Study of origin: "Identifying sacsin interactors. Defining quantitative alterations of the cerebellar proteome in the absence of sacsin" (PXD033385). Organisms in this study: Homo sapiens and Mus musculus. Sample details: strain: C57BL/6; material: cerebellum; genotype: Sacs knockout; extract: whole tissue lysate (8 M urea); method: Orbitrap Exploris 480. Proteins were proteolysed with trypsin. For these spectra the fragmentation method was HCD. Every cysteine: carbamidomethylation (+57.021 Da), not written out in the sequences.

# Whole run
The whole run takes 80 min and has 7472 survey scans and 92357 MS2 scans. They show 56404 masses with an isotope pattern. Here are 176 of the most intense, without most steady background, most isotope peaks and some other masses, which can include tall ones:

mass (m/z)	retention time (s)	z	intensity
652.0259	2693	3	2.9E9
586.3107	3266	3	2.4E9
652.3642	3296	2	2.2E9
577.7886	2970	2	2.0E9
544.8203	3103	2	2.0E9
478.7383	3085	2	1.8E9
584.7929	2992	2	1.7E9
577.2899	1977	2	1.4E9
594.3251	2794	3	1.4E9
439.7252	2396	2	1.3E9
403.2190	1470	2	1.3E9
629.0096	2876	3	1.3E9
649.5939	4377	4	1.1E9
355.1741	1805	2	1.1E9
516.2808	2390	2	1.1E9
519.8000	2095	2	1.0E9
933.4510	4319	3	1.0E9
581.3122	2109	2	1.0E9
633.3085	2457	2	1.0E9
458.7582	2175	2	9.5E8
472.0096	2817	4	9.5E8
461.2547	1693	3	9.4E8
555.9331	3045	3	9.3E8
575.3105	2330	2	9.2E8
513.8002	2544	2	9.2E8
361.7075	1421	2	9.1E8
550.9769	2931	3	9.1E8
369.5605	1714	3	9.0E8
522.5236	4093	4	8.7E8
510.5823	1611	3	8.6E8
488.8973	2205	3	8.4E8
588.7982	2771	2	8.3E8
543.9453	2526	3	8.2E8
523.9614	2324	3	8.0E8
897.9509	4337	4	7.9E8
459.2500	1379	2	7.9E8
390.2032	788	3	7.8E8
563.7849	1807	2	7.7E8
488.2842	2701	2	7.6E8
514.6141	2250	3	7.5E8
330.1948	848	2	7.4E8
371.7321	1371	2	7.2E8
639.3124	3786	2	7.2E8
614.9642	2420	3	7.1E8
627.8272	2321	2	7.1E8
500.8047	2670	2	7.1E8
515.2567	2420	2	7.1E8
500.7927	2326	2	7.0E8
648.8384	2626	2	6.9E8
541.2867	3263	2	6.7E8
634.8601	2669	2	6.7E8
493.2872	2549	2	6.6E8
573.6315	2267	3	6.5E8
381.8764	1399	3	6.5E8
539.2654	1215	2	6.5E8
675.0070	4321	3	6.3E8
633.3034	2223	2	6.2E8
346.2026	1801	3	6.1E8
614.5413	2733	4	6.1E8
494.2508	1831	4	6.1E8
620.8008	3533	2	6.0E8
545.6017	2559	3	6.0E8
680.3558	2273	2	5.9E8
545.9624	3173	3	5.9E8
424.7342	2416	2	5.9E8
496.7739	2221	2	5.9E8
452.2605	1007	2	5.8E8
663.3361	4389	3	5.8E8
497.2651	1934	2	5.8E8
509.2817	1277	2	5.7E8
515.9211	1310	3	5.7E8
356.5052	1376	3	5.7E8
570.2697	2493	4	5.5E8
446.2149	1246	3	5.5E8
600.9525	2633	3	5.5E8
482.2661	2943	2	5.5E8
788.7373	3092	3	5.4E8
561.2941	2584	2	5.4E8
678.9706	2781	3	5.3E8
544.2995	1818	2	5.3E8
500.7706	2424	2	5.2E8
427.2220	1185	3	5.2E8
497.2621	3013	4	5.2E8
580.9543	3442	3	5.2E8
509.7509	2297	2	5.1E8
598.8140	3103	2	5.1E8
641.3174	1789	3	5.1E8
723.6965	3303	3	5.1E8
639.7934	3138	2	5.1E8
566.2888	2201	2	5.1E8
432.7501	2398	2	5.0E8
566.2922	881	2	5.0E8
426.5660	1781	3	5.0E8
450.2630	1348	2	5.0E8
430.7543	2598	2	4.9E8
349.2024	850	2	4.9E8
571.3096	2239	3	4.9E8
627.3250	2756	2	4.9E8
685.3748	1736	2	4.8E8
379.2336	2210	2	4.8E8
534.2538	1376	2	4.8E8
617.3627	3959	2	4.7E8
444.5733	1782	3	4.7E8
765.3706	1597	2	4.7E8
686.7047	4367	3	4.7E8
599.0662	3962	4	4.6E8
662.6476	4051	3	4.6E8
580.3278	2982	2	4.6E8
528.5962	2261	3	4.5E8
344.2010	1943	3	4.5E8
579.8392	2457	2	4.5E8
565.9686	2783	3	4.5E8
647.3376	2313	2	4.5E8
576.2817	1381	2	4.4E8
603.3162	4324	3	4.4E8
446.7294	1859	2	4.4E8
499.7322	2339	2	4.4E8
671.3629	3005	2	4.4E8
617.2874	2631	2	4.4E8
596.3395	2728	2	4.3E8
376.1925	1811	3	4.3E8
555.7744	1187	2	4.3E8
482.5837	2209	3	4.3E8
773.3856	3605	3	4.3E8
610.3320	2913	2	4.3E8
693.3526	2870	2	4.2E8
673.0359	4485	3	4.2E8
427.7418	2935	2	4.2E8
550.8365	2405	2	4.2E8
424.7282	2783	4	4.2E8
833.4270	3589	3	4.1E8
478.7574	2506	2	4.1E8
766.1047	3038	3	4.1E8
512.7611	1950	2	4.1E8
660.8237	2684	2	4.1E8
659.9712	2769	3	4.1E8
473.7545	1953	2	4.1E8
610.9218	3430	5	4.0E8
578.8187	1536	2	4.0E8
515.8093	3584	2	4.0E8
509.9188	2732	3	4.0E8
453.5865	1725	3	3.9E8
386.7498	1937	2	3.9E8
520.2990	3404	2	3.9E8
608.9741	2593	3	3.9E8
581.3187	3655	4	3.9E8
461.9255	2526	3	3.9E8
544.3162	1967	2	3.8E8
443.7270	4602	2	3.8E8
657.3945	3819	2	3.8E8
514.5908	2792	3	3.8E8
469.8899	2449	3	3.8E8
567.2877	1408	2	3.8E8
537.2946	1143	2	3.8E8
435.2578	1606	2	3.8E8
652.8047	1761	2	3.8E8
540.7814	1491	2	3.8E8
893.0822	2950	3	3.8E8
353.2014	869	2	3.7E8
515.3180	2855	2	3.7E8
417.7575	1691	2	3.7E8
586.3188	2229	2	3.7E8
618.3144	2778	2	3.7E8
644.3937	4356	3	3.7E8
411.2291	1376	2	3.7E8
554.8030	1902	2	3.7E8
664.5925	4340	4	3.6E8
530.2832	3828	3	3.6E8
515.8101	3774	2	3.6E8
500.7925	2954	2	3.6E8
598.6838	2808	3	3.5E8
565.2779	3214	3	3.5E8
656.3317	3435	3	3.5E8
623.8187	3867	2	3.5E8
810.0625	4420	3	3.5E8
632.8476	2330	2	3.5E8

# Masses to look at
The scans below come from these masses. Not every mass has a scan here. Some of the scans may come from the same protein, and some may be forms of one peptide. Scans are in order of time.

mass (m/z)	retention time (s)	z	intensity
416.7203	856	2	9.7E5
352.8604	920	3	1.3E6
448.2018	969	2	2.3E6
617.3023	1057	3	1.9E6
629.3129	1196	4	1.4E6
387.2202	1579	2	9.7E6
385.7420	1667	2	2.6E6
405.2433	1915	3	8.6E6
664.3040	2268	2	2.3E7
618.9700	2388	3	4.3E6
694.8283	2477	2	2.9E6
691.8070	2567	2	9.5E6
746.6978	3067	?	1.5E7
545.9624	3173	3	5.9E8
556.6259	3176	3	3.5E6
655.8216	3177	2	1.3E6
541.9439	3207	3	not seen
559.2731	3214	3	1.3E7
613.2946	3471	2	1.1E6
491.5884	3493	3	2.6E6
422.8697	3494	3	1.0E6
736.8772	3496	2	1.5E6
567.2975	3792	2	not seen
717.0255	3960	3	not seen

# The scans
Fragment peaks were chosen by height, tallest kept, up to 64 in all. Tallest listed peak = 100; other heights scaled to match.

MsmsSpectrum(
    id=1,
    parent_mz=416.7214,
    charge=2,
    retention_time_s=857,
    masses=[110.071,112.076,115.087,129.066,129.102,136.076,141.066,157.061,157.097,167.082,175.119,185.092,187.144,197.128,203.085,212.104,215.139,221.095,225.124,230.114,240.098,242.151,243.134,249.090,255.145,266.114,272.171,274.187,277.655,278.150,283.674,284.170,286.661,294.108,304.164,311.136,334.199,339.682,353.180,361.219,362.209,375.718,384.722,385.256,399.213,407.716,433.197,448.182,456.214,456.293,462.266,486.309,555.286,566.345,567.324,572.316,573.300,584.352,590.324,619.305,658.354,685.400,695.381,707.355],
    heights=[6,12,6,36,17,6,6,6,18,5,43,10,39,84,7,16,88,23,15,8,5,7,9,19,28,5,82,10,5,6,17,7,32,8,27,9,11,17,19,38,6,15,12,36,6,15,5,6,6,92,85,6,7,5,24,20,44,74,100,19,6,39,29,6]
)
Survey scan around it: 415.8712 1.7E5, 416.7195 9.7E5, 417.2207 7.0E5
Best candidate: M(ox)TQALPR
Match confidence: high, 99%
Competing matches: none in contention
Protein: Synapsin-1 (Syn1, O88935)
Marked peaks:
  456.293 y4
  272.171 y2
  584.352 y5
  175.119 y1
  685.400 y6
  385.256 y3
  255.145 y2-NH3
  567.324 y5-NH3
  221.095 a2
  249.090 b2
  407.716 parent-H2O++
  384.722 parent-CH4SO++
  334.199 y6-H2O++
  185.092 b2-CH4SO
  284.170 y5-NH3++
  448.182 b4

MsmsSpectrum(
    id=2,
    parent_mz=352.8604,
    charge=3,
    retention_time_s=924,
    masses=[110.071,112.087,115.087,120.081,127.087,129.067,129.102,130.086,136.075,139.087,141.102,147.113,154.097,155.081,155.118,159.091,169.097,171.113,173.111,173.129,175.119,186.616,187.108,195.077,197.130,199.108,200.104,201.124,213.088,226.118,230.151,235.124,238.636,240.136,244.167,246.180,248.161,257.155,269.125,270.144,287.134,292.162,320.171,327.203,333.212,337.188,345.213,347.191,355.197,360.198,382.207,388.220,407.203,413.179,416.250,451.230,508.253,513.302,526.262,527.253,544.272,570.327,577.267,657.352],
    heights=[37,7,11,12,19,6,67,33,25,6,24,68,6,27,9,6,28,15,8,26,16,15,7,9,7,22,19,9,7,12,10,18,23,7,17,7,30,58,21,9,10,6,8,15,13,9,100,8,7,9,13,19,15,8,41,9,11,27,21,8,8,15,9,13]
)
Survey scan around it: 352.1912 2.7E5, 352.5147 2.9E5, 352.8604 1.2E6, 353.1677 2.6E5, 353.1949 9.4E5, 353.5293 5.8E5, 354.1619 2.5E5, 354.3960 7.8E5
Best candidate: QASISGPAPTK
Match confidence: high, 99%
Competing matches: none in contention
Protein: Synapsin-1 (Syn1, O88935)
Marked peaks:
  345.213 y3
  147.113 y1
  129.102 y1-H2O
  257.155 y5++
  416.250 y4
  130.086 y1-NH3
  248.161 y2
  169.097 internal PA
  513.302 y5
  155.081 internal GP
  173.129 internal SI-CO
  141.102 internal PA-CO
  199.108 internal PT
  269.125 b3-H2O
  526.262 b6-H2O
  127.087 internal GP-CO
  200.104 b2
  171.113 internal PT-CO
  570.327 y6
  327.203 y3-H2O
  657.352 y7
  382.207 b4-H2O
  226.118 internal GPA
  287.134 b3
  230.151 y2-H2O
  201.124 internal SI
  270.144 internal APT
  527.253 b6-NH3
  544.272 b6
  347.191 parent-NH3+++
  320.171 y7-H2O++
  173.111 y3++
  355.197 internal ISGP

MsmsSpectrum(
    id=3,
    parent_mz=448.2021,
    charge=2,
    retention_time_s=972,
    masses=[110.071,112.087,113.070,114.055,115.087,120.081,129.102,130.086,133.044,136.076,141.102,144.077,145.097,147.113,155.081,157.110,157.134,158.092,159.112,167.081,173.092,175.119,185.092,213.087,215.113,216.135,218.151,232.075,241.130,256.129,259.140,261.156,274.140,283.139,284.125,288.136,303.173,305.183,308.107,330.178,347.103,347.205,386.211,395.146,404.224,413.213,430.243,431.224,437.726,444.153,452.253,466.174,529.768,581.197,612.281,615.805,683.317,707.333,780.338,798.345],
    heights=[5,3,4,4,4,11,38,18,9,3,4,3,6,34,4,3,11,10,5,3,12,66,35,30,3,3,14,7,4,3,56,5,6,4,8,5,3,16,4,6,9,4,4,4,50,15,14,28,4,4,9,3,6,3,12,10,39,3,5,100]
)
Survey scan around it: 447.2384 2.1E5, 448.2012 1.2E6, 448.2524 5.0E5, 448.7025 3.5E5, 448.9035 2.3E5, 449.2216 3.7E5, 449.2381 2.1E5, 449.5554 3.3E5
Best candidate: PDACFSAK
Match confidence: high, 99%
Competing matches: none in contention
Protein: Non-selective voltage-gated ion channel VDAC1 (Vdac1, Q60932)
Marked peaks:
  798.345 y7
  683.317 y6
  129.102 y1-H2O
  185.092 a2
  147.113 y1
  213.087 b2
  130.086 y1-NH3
  305.183 y3
  218.151 y2
  612.281 y5
  120.081 immonium F
  452.253 y4
  347.103 internal DAC
  133.044 immonium C(cam)
  284.125 b3
  232.075 internal AC
  780.338 y7-H2O
  308.107 internal CF
  444.153 b4
  256.129 a3
  466.174 internal ACFS

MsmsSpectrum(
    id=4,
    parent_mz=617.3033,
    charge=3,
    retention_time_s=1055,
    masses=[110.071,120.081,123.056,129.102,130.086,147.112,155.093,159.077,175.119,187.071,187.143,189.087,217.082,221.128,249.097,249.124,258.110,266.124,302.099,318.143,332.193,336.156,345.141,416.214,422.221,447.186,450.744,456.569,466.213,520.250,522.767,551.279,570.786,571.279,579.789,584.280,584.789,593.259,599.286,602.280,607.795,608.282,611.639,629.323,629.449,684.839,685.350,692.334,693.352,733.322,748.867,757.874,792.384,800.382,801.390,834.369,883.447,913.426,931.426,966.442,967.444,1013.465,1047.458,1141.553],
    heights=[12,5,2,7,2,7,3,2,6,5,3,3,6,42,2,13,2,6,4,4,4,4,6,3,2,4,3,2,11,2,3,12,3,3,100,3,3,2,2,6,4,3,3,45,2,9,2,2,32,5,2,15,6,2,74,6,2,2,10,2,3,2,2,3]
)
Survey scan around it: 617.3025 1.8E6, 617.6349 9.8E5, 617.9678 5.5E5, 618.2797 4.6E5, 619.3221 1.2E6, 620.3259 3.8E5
Best candidate: TFSEQVGGGSGGAGRGGAAAR
Match confidence: fairly high, 90%
Competing matches: none in contention
Protein: Synapsin-1 (Syn1, O88935)
Marked peaks:
  579.789 y15++
  801.390 y19++
  629.323 y16++
  221.128 a2
  693.352 y17++
  757.874 y18++
  249.124 b2
  551.279 y14++
  684.839 y17-NH3++
  345.141 internal SEQ
  175.119 y1
  217.082 internal SE
  792.384 y19-H2O++
  120.081 immonium F
  336.156 b3
  318.143 b3-H2O
  447.186 b4-H2O
  450.744 y11++
  522.767 y13++
  1141.553 y15-NH3
  571.279 y15-NH3++
  189.087 internal SE-CO
  570.786 y15-H2O++
  258.110 internal EQ
  593.259 b5
  748.867 y18-H2O++
  883.447 y11-NH3

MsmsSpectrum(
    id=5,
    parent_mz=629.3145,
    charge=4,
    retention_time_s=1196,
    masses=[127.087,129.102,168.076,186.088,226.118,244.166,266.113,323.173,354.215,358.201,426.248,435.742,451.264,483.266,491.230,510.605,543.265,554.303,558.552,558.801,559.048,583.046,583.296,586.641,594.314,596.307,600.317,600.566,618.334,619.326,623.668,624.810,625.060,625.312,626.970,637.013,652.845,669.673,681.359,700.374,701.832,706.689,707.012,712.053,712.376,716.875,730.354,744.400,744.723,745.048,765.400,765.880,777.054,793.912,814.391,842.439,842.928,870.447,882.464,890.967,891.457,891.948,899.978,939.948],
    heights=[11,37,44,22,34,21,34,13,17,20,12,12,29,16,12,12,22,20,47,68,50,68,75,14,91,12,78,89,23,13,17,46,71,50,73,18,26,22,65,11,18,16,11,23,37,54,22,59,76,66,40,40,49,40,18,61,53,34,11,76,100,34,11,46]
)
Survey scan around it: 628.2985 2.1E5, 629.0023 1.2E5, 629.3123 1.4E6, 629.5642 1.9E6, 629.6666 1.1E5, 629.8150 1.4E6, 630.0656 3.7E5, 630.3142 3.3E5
Best candidate: QGPPQKPPGPAGPTRQAS(ph)QAGPGPR
Match confidence: medium, 80%
Competing matches: QGPPQKPPGPAGPT(ph)RQASQAGPGPR - very low, 15%
Protein: Synapsin-1 (Syn1, O88935)
Marked peaks (top candidate):
  890.967 y19-H3PO4++
  583.296 y23++++ isotope
  626.970 y19+++
  625.060 parent-NH3++++
  583.046 y23++++
  681.359 y14-H3PO4++
  842.439 y18-H3PO4++
  716.875 y15-H3PO4++
  625.312 parent-NH3++++ isotope
  777.054 y23+++
  939.948 y19++
  624.810 parent-H2O++++
  168.076 b2-H2O
  765.400 y16-H3PO4++
  793.912 y17-H3PO4++
  266.113 b3-NH3
  226.118 internal PQ
  870.447 b9-NH3
  451.264 internal PPQK
  652.845 y13-H3PO4++
  618.334 b6-H2O
  669.673 y20+++
  186.088 b2
  543.265 y16+++
  730.354 y14++
  554.303 y6
  358.201 b7-H2O++
  814.391 y16++
  701.832 y13++
  354.215 internal PQK
  483.266 y5
  323.173 internal PPQ
  619.326 b6-NH3
  426.248 y4
  596.307 b13-H2O++
  491.230 b5-NH3

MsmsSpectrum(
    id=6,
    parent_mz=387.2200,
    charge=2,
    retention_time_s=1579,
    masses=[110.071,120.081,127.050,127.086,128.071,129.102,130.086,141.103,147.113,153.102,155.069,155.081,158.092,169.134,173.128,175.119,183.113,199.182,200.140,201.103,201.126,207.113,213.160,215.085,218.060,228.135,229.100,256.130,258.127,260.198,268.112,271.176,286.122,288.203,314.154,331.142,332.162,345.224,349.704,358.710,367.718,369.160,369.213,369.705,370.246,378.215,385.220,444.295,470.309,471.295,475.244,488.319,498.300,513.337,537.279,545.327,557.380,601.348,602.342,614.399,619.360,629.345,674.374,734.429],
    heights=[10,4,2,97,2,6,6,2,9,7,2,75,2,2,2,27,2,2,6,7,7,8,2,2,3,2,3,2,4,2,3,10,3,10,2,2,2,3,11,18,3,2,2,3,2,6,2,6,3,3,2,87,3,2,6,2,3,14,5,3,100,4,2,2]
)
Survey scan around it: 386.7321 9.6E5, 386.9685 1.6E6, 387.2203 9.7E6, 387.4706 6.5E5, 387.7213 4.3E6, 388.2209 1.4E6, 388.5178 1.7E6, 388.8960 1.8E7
Best candidate: GPMTVLR
Match confidence: high, 98%
Competing matches: none in contention
Protein: Gamma-aminobutyric acid receptor subunit alpha-1 (Gabra1, P62812)
Marked peaks:
  619.360 y5
  127.086 a2
  488.319 y4
  155.081 b2
  175.119 y1
  358.710 y6++
  601.348 y5-H2O
  349.704 y6-H2O++
  288.203 y2
  271.176 y2-NH3
  378.215 parent-H2O++
  258.127 a3
  470.309 y4-H2O
  286.122 b3
  229.100 internal PM
  268.112 b3-H2O
  471.295 y4-NH3
  370.246 y3-NH3
  158.092 y1-NH3
  213.160 internal VL
  314.154 internal MTV-H2O
  332.162 internal MTV
  369.160 b4-H2O
Further peaks fit a co-eluting peptide: CGLVIGR (2+, m/z 387.72): b2 218.060, b3 331.142, y3 345.224, y4 444.295, y5 557.380, y6 614.399

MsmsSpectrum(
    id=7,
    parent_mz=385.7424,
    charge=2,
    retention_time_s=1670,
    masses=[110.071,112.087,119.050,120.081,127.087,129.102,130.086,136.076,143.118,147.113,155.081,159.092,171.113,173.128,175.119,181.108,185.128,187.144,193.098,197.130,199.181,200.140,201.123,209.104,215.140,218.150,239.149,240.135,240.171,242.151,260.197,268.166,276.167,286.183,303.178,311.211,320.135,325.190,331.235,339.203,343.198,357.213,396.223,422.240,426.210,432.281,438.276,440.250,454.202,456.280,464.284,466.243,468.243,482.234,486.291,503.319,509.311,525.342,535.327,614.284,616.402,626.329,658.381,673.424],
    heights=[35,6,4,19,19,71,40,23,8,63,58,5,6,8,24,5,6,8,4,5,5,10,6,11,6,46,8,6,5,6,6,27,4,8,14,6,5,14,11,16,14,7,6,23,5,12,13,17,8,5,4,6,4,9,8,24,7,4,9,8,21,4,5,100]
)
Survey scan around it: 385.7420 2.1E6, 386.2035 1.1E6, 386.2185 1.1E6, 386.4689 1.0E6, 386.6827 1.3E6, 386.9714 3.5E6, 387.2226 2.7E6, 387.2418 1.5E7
Best candidate: PGLATIAK
Match confidence: high, 99%
Competing matches: none in contention
Protein: Gamma-aminobutyric acid receptor subunit alpha-1 (Gabra1, P62812)
Marked peaks:
  673.424 y7
  129.102 y1-H2O
  147.113 y1
  155.081 b2
  218.150 y2
  130.086 y1-NH3
  268.166 b3
  503.319 y5
  422.240 b5-H2O
  616.402 y6
  127.087 a2
  440.250 b5
  339.203 b4
  343.198 internal GLAT
  432.281 y4
  331.235 y3
  200.140 y2-H2O
  535.327 b6-H2O
  187.144 internal TI-CO
  143.118 internal GL-CO
  486.291 y5-NH3
  357.213 internal ATIA
  201.123 y2-NH3
  242.151 internal GLA
  215.140 internal TI
  171.113 internal GL
  185.128 internal LA
  240.171 a3
  197.130 internal TI-H2O

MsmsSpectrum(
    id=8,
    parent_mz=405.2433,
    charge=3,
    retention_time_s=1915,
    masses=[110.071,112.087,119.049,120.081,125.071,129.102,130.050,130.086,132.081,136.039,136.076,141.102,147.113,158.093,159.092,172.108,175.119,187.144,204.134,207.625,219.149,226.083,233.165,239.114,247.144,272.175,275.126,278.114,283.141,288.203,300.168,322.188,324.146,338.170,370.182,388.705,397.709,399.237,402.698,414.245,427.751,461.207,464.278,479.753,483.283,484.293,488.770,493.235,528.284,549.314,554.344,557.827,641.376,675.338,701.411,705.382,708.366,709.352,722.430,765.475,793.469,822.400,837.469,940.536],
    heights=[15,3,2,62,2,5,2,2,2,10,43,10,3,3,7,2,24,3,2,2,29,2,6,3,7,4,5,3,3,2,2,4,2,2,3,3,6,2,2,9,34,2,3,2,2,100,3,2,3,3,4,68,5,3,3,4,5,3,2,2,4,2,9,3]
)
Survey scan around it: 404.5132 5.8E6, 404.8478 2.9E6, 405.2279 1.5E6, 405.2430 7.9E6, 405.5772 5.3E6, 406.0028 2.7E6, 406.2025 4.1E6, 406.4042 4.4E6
Best candidate: VFIGRLNPAAR
Match confidence: high, 99%
Competing matches: none in contention
Protein: Serine/arginine-rich splicing factor 5 (Srsf5, O35326)
Marked peaks:
  484.293 y9++
  557.827 y10++
  120.081 immonium F
  427.751 y8++
  219.149 a2
  175.119 y1
  837.469 y8-NH3
  414.245 y4
  247.144 b2
  641.376 y6
  158.093 y1-NH3
  549.314 y10-NH3++
  528.284 y5
  283.141 internal NPA
  112.087 immonium R-NH3
  300.168 y3-NH3
  399.237 y7++
  207.625 y4++

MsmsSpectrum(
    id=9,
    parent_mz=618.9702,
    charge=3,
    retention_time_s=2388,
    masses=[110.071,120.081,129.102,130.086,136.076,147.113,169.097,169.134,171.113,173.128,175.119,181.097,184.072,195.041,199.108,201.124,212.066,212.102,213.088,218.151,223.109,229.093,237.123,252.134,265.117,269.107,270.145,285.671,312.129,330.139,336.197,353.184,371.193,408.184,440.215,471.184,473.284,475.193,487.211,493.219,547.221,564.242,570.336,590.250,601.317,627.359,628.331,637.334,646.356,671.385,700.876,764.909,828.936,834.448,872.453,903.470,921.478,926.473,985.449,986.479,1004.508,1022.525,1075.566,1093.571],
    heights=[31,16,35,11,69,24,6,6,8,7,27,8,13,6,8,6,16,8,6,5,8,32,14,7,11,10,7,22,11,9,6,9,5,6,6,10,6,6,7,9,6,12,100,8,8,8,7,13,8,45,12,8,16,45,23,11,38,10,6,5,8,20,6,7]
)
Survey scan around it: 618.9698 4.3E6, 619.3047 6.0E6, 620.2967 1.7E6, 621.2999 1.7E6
Best candidate: NNTYAPTATSYTPNLAR
Match confidence: high, 99%
Competing matches: none in contention
Protein: Gamma-aminobutyric acid receptor subunit alpha-1 (Gabra1, P62812)
Marked peaks:
  570.336 y5
  136.076 immonium Y
  671.385 y6
  834.448 y7
  921.478 y8
  229.093 b2
  175.119 y1
  285.671 y5++
  1022.525 y9
  212.066 b2-NH3
  237.123 internal TY-CO
  637.334 y12-H2O++
  564.242 b5
  312.129 b3-H2O
  265.117 internal TY
  903.470 y8-H2O
  330.139 b3
  212.102 internal PN
  171.113 internal PT-CO
  199.108 internal PT
  181.097 internal PT-H2O
  1004.508 y9-H2O
  252.134 internal APT-H2O
  1093.571 y10
  270.145 internal APT
  475.193 b4-H2O
  336.197 y6++
  473.284 y4
  547.221 b5-NH3
  1075.566 y10-H2O
  169.097 internal AP
  371.193 internal PTAT

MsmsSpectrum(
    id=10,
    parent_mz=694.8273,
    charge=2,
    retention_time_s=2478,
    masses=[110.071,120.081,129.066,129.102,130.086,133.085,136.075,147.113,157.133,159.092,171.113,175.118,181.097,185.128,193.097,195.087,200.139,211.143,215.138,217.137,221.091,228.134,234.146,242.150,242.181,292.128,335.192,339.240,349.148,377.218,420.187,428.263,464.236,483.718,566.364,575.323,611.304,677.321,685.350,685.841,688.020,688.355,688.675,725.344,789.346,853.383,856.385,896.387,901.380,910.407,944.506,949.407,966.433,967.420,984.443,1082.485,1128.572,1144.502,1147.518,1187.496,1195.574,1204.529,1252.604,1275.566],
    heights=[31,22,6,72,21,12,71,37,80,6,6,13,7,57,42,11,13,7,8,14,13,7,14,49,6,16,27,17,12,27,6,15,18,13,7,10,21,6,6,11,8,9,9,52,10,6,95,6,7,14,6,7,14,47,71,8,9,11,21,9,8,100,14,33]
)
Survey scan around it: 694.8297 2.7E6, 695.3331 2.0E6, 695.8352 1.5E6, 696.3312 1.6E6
Best candidate: LAGYQMNFETSK
Match confidence: high, 99%
Competing matches: none in contention
Protein: Non-selective voltage-gated ion channel VDAC1 (Vdac1, Q60932)
Marked peaks:
  1204.529 y10
  856.385 y7
  157.133 a2
  129.102 y1-H2O
  136.075 immonium Y
  984.443 y8
  185.128 b2
  725.344 y6
  242.150 b3
  967.420 y8-NH3
  193.097 internal GY-CO
  147.113 y1
  1275.566 y11
  335.192 y3
  120.081 immonium F
  130.086 y1-NH3
  1147.518 y9
  611.304 y5
  464.236 y4
  292.128 internal YQ
  234.146 y2
  966.433 y8-H2O
  483.718 y8-H2O++
  221.091 internal GY
  349.148 internal GYQ
  1187.496 y10-NH3
  420.187 y7-NH3++
  129.066 internal AG

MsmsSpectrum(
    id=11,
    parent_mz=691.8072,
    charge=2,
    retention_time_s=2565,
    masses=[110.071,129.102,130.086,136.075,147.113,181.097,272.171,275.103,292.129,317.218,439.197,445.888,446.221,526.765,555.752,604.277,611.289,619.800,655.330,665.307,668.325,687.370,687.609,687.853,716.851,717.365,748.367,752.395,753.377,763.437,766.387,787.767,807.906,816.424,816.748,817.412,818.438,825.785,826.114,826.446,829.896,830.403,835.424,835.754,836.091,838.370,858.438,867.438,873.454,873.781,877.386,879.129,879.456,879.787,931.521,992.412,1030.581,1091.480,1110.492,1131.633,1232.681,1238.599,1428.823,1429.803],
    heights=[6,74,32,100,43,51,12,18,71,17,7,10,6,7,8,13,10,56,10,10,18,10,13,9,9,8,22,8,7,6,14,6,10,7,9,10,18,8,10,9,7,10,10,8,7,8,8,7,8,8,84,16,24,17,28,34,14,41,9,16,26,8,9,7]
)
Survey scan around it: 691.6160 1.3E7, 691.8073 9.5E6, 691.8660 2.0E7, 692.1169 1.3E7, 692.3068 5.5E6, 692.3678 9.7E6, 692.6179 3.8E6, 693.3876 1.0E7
Best candidate: YQVDPDACFS(-h2o)AK
Match confidence: very low, 35%
Competing matches: none in contention
Protein: Non-selective voltage-gated ion channel VDAC1 (Vdac1, Q60932), if the peptide is right
Marked peaks:
  136.075 immonium Y
  877.386 y8
  129.102 y1-H2O
  292.129 b2
  147.113 y1
  1091.480 y10
  992.412 y9
  130.086 y1-NH3
  275.103 b2-NH3
  665.307 y6
  439.197 y8++

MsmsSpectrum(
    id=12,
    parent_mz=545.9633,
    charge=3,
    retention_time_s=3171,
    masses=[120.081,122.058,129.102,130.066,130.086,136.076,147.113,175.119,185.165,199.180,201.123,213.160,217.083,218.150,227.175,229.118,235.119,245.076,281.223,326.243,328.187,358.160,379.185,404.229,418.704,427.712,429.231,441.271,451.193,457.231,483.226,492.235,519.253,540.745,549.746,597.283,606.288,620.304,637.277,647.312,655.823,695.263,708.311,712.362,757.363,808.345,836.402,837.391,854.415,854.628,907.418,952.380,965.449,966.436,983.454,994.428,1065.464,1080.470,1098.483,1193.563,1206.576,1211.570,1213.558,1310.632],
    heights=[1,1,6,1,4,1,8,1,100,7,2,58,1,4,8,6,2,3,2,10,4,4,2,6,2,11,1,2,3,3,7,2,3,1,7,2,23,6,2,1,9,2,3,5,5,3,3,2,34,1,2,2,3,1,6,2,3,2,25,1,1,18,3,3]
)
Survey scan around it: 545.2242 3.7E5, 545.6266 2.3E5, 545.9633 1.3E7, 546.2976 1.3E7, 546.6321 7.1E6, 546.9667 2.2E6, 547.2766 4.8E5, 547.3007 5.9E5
Best candidate: VLLVIDEPHTDWAK
Match confidence: high, 99%
Competing matches: none in contention
Protein: Synapsin-1 (Syn1, O88935)
Marked peaks:
  185.165 a2
  213.160 b2
  854.415 y7
  1098.483 y9
  606.288 y10++
  1211.570 y10
  427.712 y7++
  326.243 b3
  655.823 y11++
  147.113 y1
  227.175 internal LL
  199.180 internal LL-CO
  483.226 y8-H2O++
  549.746 y9++
  983.454 y8
  620.304 y5
  229.118 internal ID
  129.102 y1-H2O
  404.229 y3
  712.362 y12++
  757.363 y6
  358.160 internal IDE
  328.187 internal VID
  130.086 y1-NH3
  218.150 y2
  708.311 internal PHTDWA
  245.076 internal DE
  965.449 y8-H2O
  451.193 internal PHTD
  836.402 y7-H2O
  519.253 y4
  1310.632 y11
  457.231 internal VIDE
  492.235 y8++
  201.123 y2-NH3
  1080.470 y9-H2O
  235.119 internal PH
  837.391 y7-NH3
  597.283 y10-H2O++
  441.271 internal LVID
  637.277 internal PHTDW
  379.185 y6++
  418.704 y7-H2O++
  1193.563 y10-H2O
  540.745 y9-H2O++
  217.083 internal TD
  966.436 y8-NH3
  647.312 y11-NH3++

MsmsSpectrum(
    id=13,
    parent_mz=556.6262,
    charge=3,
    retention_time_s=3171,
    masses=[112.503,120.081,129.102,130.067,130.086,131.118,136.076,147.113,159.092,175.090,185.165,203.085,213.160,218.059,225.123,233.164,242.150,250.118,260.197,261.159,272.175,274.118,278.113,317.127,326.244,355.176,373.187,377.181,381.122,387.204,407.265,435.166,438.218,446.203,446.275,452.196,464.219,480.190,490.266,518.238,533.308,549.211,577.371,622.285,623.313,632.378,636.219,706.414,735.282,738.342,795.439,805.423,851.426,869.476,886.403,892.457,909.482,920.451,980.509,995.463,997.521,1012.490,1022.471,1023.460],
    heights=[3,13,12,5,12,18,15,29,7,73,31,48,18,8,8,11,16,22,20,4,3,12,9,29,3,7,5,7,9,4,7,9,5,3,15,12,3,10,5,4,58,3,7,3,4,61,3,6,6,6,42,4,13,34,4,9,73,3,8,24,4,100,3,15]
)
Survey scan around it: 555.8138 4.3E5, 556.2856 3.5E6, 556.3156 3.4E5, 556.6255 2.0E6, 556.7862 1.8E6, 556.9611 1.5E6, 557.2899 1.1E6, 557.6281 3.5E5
Best candidate: no peptide assigned

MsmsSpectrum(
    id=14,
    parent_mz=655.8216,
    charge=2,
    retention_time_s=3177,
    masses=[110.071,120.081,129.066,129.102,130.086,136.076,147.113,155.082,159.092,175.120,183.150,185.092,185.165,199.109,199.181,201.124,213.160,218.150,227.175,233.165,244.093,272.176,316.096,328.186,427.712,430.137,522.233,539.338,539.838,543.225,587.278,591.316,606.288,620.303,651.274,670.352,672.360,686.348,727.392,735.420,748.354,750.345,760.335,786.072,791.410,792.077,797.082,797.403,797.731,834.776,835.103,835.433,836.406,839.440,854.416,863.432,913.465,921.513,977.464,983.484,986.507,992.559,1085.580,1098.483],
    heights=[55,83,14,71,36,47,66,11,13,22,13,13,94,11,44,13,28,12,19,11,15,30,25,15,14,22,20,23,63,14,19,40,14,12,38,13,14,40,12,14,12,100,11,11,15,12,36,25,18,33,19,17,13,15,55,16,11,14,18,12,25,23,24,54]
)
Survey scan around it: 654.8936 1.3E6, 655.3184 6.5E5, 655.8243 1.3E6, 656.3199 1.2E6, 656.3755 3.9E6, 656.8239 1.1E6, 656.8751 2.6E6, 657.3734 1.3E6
Relative to scan 12, this peptide measures about 325.24 Da lighter. Recurring here: scan 12's b2, y1, y2, y5, y7, y7++, y9 and y10++.
Best candidate: VIDEPHTDWAK
Match confidence: high, 99%
Competing matches: none in contention
Protein: Synapsin-1 (Syn1, O88935)
Marked peaks:
  185.165 a2
  129.102 y1-H2O
  147.113 y1
  110.071 immonium H
  854.416 y7
  1098.483 y9
  130.086 y1-NH3
  213.160 b2
  328.186 b3
  427.712 y7++
  606.288 y10++
  159.092 immonium W
  836.406 y7-H2O
  201.124 y2-NH3
  620.303 y5
  218.150 y2

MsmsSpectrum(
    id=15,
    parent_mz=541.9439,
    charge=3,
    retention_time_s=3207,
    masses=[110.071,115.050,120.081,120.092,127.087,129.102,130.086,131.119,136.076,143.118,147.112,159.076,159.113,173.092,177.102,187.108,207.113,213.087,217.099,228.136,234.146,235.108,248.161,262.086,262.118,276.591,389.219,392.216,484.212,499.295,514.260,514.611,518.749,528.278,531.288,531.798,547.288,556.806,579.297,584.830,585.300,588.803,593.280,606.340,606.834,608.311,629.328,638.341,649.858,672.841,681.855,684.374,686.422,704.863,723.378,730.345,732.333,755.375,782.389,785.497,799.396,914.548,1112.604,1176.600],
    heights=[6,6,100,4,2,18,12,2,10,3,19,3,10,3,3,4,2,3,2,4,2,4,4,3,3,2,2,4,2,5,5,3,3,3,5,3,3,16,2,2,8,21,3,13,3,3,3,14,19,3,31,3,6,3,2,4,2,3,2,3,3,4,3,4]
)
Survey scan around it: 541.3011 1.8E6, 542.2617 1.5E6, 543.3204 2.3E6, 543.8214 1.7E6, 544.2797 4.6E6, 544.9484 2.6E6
Best candidate: GGFSVDM(ox)EVLRNGVK
Match confidence: high, 99%
Competing matches: none in contention
Protein: Synapsin-1 (Syn1, O88935)
Marked peaks:
  120.081 immonium F
  681.855 y12++
  588.803 y10++
  649.858 y12-CH4SO++
  147.112 y1
  129.102 y1-H2O
  556.806 y10-CH4SO++
  638.341 y11++
  606.340 y11-CH4SO++
  130.086 y1-NH3
  159.113 internal SV-CO
  115.050 b2
  686.422 y6
  531.288 y9++
  499.295 y9-CH4SO++
  235.108 internal FS
  187.108 internal SV
  1176.600 y10
  730.345 b14-H2O++
  914.548 y8
  1112.604 y10-CH4SO
  672.841 y12-H2O++
  785.497 y7
  262.118 b3
  629.328 y11-H2O++
  207.113 internal FS-CO

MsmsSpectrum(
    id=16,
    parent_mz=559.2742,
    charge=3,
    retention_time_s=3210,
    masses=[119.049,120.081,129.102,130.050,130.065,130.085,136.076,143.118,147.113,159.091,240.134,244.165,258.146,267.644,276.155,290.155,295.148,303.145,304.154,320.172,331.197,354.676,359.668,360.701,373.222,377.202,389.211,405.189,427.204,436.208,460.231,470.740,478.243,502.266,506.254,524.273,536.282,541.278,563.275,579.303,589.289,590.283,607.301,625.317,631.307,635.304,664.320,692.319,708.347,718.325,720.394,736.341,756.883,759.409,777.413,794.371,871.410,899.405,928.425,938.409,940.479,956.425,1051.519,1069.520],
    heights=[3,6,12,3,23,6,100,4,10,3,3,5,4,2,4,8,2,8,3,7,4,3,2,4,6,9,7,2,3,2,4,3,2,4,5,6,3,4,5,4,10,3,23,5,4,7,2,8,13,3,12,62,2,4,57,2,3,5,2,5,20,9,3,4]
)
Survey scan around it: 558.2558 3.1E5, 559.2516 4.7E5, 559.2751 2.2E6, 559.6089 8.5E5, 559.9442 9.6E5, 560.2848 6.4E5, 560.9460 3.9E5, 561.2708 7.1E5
Best candidate: unidentified

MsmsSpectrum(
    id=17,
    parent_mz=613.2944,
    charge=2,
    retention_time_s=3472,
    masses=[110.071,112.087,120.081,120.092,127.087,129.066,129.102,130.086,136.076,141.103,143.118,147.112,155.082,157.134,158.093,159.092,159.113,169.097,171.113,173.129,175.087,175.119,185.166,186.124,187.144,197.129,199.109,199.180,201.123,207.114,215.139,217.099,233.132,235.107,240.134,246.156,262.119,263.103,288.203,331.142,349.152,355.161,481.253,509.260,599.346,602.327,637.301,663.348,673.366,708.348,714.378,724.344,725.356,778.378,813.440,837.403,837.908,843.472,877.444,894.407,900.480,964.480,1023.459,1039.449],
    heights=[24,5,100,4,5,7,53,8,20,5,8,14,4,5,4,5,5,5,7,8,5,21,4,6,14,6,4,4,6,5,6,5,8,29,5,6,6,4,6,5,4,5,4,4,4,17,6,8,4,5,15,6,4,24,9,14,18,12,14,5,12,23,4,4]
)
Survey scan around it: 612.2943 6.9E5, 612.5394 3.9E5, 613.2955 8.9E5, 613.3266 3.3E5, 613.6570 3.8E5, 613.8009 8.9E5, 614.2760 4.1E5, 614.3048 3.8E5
Best candidate: GGFSVDM(ox)EVLR
Match confidence: high, 99%
Competing matches: none in contention
Protein: Synapsin-1 (Syn1, O88935)
Marked peaks:
  120.081 immonium F
  778.378 y6
  964.480 y8
  175.119 y1
  714.378 y6-CH4SO
  877.444 y7
  900.480 y8-CH4SO
  663.348 y5
  262.119 b3
  288.203 y2
  331.142 b4-H2O
  112.087 immonium R-NH3
  349.152 b4
  158.093 y1-NH3

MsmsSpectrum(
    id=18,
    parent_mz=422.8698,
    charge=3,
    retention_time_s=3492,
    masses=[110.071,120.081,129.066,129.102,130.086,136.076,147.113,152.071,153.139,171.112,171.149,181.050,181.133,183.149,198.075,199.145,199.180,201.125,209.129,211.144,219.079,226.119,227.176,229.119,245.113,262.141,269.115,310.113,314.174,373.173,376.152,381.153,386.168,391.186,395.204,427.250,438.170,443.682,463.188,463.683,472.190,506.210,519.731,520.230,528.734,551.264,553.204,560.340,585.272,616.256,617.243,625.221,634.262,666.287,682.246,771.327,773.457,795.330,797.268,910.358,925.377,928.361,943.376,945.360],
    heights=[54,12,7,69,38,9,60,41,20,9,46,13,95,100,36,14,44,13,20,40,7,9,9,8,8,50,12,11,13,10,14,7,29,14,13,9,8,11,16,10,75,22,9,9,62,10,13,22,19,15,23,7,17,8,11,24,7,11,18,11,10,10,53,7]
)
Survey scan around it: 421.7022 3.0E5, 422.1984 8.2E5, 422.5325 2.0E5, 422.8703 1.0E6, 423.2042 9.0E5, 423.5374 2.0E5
Best candidate: PLIGDHQDEDK
Match confidence: high, 99%
Competing matches: none in contention
Protein: Synapsin-1 (Syn1, O88935)
Marked peaks:
  183.149 a2
  472.190 y8++
  129.102 y1-H2O
  528.734 y9++
  147.113 y1
  110.071 immonium H
  943.376 y8
  262.141 y2
  199.180 internal LI-CO
  211.144 b2
  130.086 y1-NH3
  386.168 y6++
  771.327 y6
  617.243 y5-NH3
  506.210 y4
  585.272 y10++
  634.262 y5
  463.188 y8-H2O++
  616.256 y5-H2O
  391.186 y3
  443.682 y7++
  310.113 internal GDH
  373.173 y3-H2O
  463.683 y8-NH3++
  925.377 y8-H2O
  520.230 y9-NH3++
  519.731 y9-H2O++
  227.176 internal LI
  171.112 internal IG
  438.170 internal GDHQ
  245.113 y2-NH3
  381.153 internal DHQ

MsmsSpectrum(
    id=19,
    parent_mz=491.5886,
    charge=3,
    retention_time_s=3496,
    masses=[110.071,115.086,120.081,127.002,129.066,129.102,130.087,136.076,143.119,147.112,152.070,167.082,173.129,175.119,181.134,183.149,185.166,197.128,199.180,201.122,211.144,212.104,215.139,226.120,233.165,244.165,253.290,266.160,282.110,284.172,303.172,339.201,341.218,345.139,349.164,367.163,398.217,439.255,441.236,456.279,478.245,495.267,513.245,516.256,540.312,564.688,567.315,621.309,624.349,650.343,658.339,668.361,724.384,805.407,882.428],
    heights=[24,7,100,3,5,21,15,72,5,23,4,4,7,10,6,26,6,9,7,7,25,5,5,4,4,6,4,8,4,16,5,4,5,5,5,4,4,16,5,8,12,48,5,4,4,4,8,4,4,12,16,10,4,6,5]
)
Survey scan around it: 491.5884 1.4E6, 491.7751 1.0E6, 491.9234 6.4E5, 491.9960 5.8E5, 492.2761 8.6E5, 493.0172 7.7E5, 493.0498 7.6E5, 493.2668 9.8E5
Best candidate: PLIDQTFYPNHK
Match confidence: high, 99%
Competing matches: none in contention
Protein: Synapsin-1 (Syn1, O88935)
Marked peaks:
  120.081 immonium F
  136.076 immonium Y
  495.267 y4
  183.149 a2
  211.144 b2
  110.071 immonium H
  147.112 y1
  129.102 y1-H2O
  439.255 b4
  284.172 y2
  130.087 y1-NH3
  478.245 y4-NH3
  668.361 b6
  567.315 b5
  266.160 y2-H2O
  805.407 y6
  212.104 internal PN
  345.139 internal DQT
  349.164 internal PNH
  398.217 y3

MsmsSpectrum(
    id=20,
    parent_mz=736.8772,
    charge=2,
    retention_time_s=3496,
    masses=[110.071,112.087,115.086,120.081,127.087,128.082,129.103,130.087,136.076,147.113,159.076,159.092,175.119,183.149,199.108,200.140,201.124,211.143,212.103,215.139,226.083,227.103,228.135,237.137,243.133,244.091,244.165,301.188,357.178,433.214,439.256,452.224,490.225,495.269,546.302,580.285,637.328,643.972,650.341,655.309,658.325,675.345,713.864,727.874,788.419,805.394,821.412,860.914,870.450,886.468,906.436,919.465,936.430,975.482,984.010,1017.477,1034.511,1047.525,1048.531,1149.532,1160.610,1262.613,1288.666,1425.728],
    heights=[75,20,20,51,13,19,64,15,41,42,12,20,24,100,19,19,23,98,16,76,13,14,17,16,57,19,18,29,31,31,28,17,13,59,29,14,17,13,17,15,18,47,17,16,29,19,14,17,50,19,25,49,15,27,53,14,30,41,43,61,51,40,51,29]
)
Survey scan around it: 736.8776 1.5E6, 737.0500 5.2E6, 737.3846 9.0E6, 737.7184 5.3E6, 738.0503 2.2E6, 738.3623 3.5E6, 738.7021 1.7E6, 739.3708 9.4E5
The same neutral mass as scan 19, in a different charge state and at about the same time. The peaks in common include scan 19's b2, b4, y1, y4 and y6.
Best candidate: PLIDQTFYPNHK
Match confidence: high, 99%
Competing matches: none in contention
Protein: Synapsin-1 (Syn1, O88935)
Marked peaks:
  183.149 a2
  211.143 b2
  110.071 immonium H
  129.103 y1-H2O
  1149.532 y9
  495.269 y4
  120.081 immonium F
  147.113 y1
  136.076 immonium Y
  1262.613 y10
  357.178 internal IDQ
  1034.511 y8
  439.256 b4
  906.436 y7
  805.394 y6
  658.325 y5
  650.341 b6-H2O
  727.874 parent-H2O++
  130.087 y1-NH3
  655.309 b11-NH3++
  1017.477 y8-NH3

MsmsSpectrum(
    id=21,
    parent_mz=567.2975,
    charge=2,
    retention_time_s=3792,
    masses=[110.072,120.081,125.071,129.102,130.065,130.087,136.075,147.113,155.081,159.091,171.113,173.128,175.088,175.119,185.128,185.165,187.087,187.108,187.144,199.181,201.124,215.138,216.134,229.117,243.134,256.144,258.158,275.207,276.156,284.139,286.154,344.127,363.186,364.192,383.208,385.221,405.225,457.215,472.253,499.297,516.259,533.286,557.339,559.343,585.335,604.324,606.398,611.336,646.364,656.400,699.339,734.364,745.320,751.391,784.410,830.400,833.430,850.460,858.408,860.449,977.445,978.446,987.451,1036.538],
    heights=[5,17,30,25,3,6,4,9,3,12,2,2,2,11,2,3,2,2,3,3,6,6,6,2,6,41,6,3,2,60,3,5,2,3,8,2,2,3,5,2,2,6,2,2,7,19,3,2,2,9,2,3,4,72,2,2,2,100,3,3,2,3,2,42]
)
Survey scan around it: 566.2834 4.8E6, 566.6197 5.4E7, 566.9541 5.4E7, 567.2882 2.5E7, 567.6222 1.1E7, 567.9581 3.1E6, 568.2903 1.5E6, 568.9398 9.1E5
Best candidate: PWVFAQMVR
Match confidence: high, 99%
Competing matches: none in contention
Protein: Synapsin-1 (Syn1, O88935)
Marked peaks:
  850.460 y7
  751.391 y6
  284.139 b2
  1036.538 y8
  256.144 a2
  604.324 y5
  120.081 immonium F
  159.091 immonium W
  175.119 y1
  383.208 b3
  533.286 y4
  258.158 internal WV-CO
  286.154 internal WV
  734.364 y6-NH3
  516.259 y4-NH3
  833.430 y7-NH3
  405.225 y3

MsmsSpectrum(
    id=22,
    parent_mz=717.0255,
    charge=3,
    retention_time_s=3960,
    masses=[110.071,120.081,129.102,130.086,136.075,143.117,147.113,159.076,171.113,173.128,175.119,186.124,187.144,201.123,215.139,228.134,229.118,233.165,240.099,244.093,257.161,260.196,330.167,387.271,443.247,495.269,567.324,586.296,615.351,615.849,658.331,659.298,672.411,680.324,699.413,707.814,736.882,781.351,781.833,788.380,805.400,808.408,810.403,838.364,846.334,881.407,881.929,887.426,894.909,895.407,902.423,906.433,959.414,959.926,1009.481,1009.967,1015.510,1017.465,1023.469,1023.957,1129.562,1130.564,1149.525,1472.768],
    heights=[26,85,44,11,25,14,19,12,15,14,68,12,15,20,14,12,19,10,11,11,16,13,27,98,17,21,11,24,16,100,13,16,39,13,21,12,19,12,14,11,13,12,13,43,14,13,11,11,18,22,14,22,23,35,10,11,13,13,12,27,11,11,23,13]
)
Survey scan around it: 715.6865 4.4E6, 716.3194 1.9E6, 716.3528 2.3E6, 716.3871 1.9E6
Relative to scan 19, this peptide measures about 676.31 Da heavier. Shared peaks include scan 19's y1, y4 and y6.
Best candidate: LGTEEFPLIDQTFYPNHK
Match confidence: high, 99%
Competing matches: none in contention
Protein: Synapsin-1 (Syn1, O88935)
Marked peaks:
  120.081 immonium F
  129.102 y1-H2O
  110.071 immonium H
  136.075 immonium Y
  1149.525 y9
  495.269 y4
  736.882 y12++
  147.113 y1
  659.298 b6-H2O
  171.113 b2
  143.117 a2
  1472.768 y12
  805.400 y6
  658.331 y5
  130.086 y1-NH3
  788.380 y6-NH3
  1009.481 y17-H2O++

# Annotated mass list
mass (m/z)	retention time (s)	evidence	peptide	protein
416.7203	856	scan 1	M(ox)TQALPR	Syn1
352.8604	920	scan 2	QASISGPAPTK	Syn1
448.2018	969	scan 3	PDACFSAK	Vdac1
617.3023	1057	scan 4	TFSEQVGGGSGGAGRGGAAAR	Syn1
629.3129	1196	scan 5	QGPPQKPPGPAGPTRQAS(ph)QAGPGPR (site uncertain)	Syn1
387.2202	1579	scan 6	GPMTVLR	Gabra1
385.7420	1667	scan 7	PGLATIAK	Gabra1
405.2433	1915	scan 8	VFIGRLNPAAR	Srsf5
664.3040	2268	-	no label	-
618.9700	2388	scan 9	NNTYAPTATSYTPNLAR	Gabra1
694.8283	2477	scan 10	LAGYQMNFETSK	Vdac1
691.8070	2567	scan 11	YQVDPDACFS(-h2o)AK (only a guess)	Vdac1, if the peptide is right
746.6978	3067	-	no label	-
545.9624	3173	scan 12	VLLVIDEPHTDWAK	Syn1
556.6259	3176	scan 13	no label	-
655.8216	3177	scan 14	VIDEPHTDWAK	Syn1
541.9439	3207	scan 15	GGFSVDM(ox)EVLRNGVK	Syn1
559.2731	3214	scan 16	no label	-
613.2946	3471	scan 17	GGFSVDM(ox)EVLR	Syn1
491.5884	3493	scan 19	PLIDQTFYPNHK	Syn1
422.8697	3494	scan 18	PLIGDHQDEDK	Syn1
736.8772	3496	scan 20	PLIDQTFYPNHK	Syn1
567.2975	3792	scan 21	PWVFAQMVR	Syn1
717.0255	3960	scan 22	LGTEEFPLIDQTFYPNHK	Syn1

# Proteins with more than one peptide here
- Scans 1, 2, 4, 5, 12, 14, 15, 17, 18, 19, 20, 21 and 22: 12 peptides of Synapsin-1 (Syn1, O88935). These scans cover residues 94-128, 159-173, 226-234, 239-256, 393-403, 414-420, 566-576 and 588-612 of its 706 residues.
- Scans 3 and 10: 2 peptides of Non-selective voltage-gated ion channel VDAC1 (Vdac1, Q60932). These scans cover residues 163-174 and 242-249 of its 296 residues. Scan 11 may belong here too.
- Scans 6, 7 and 9: 3 peptides of Gamma-aminobutyric acid receptor subunit alpha-1 (Gabra1, P62812). These scans cover residues 105-111, 364-380 and 383-390 of its 455 residues.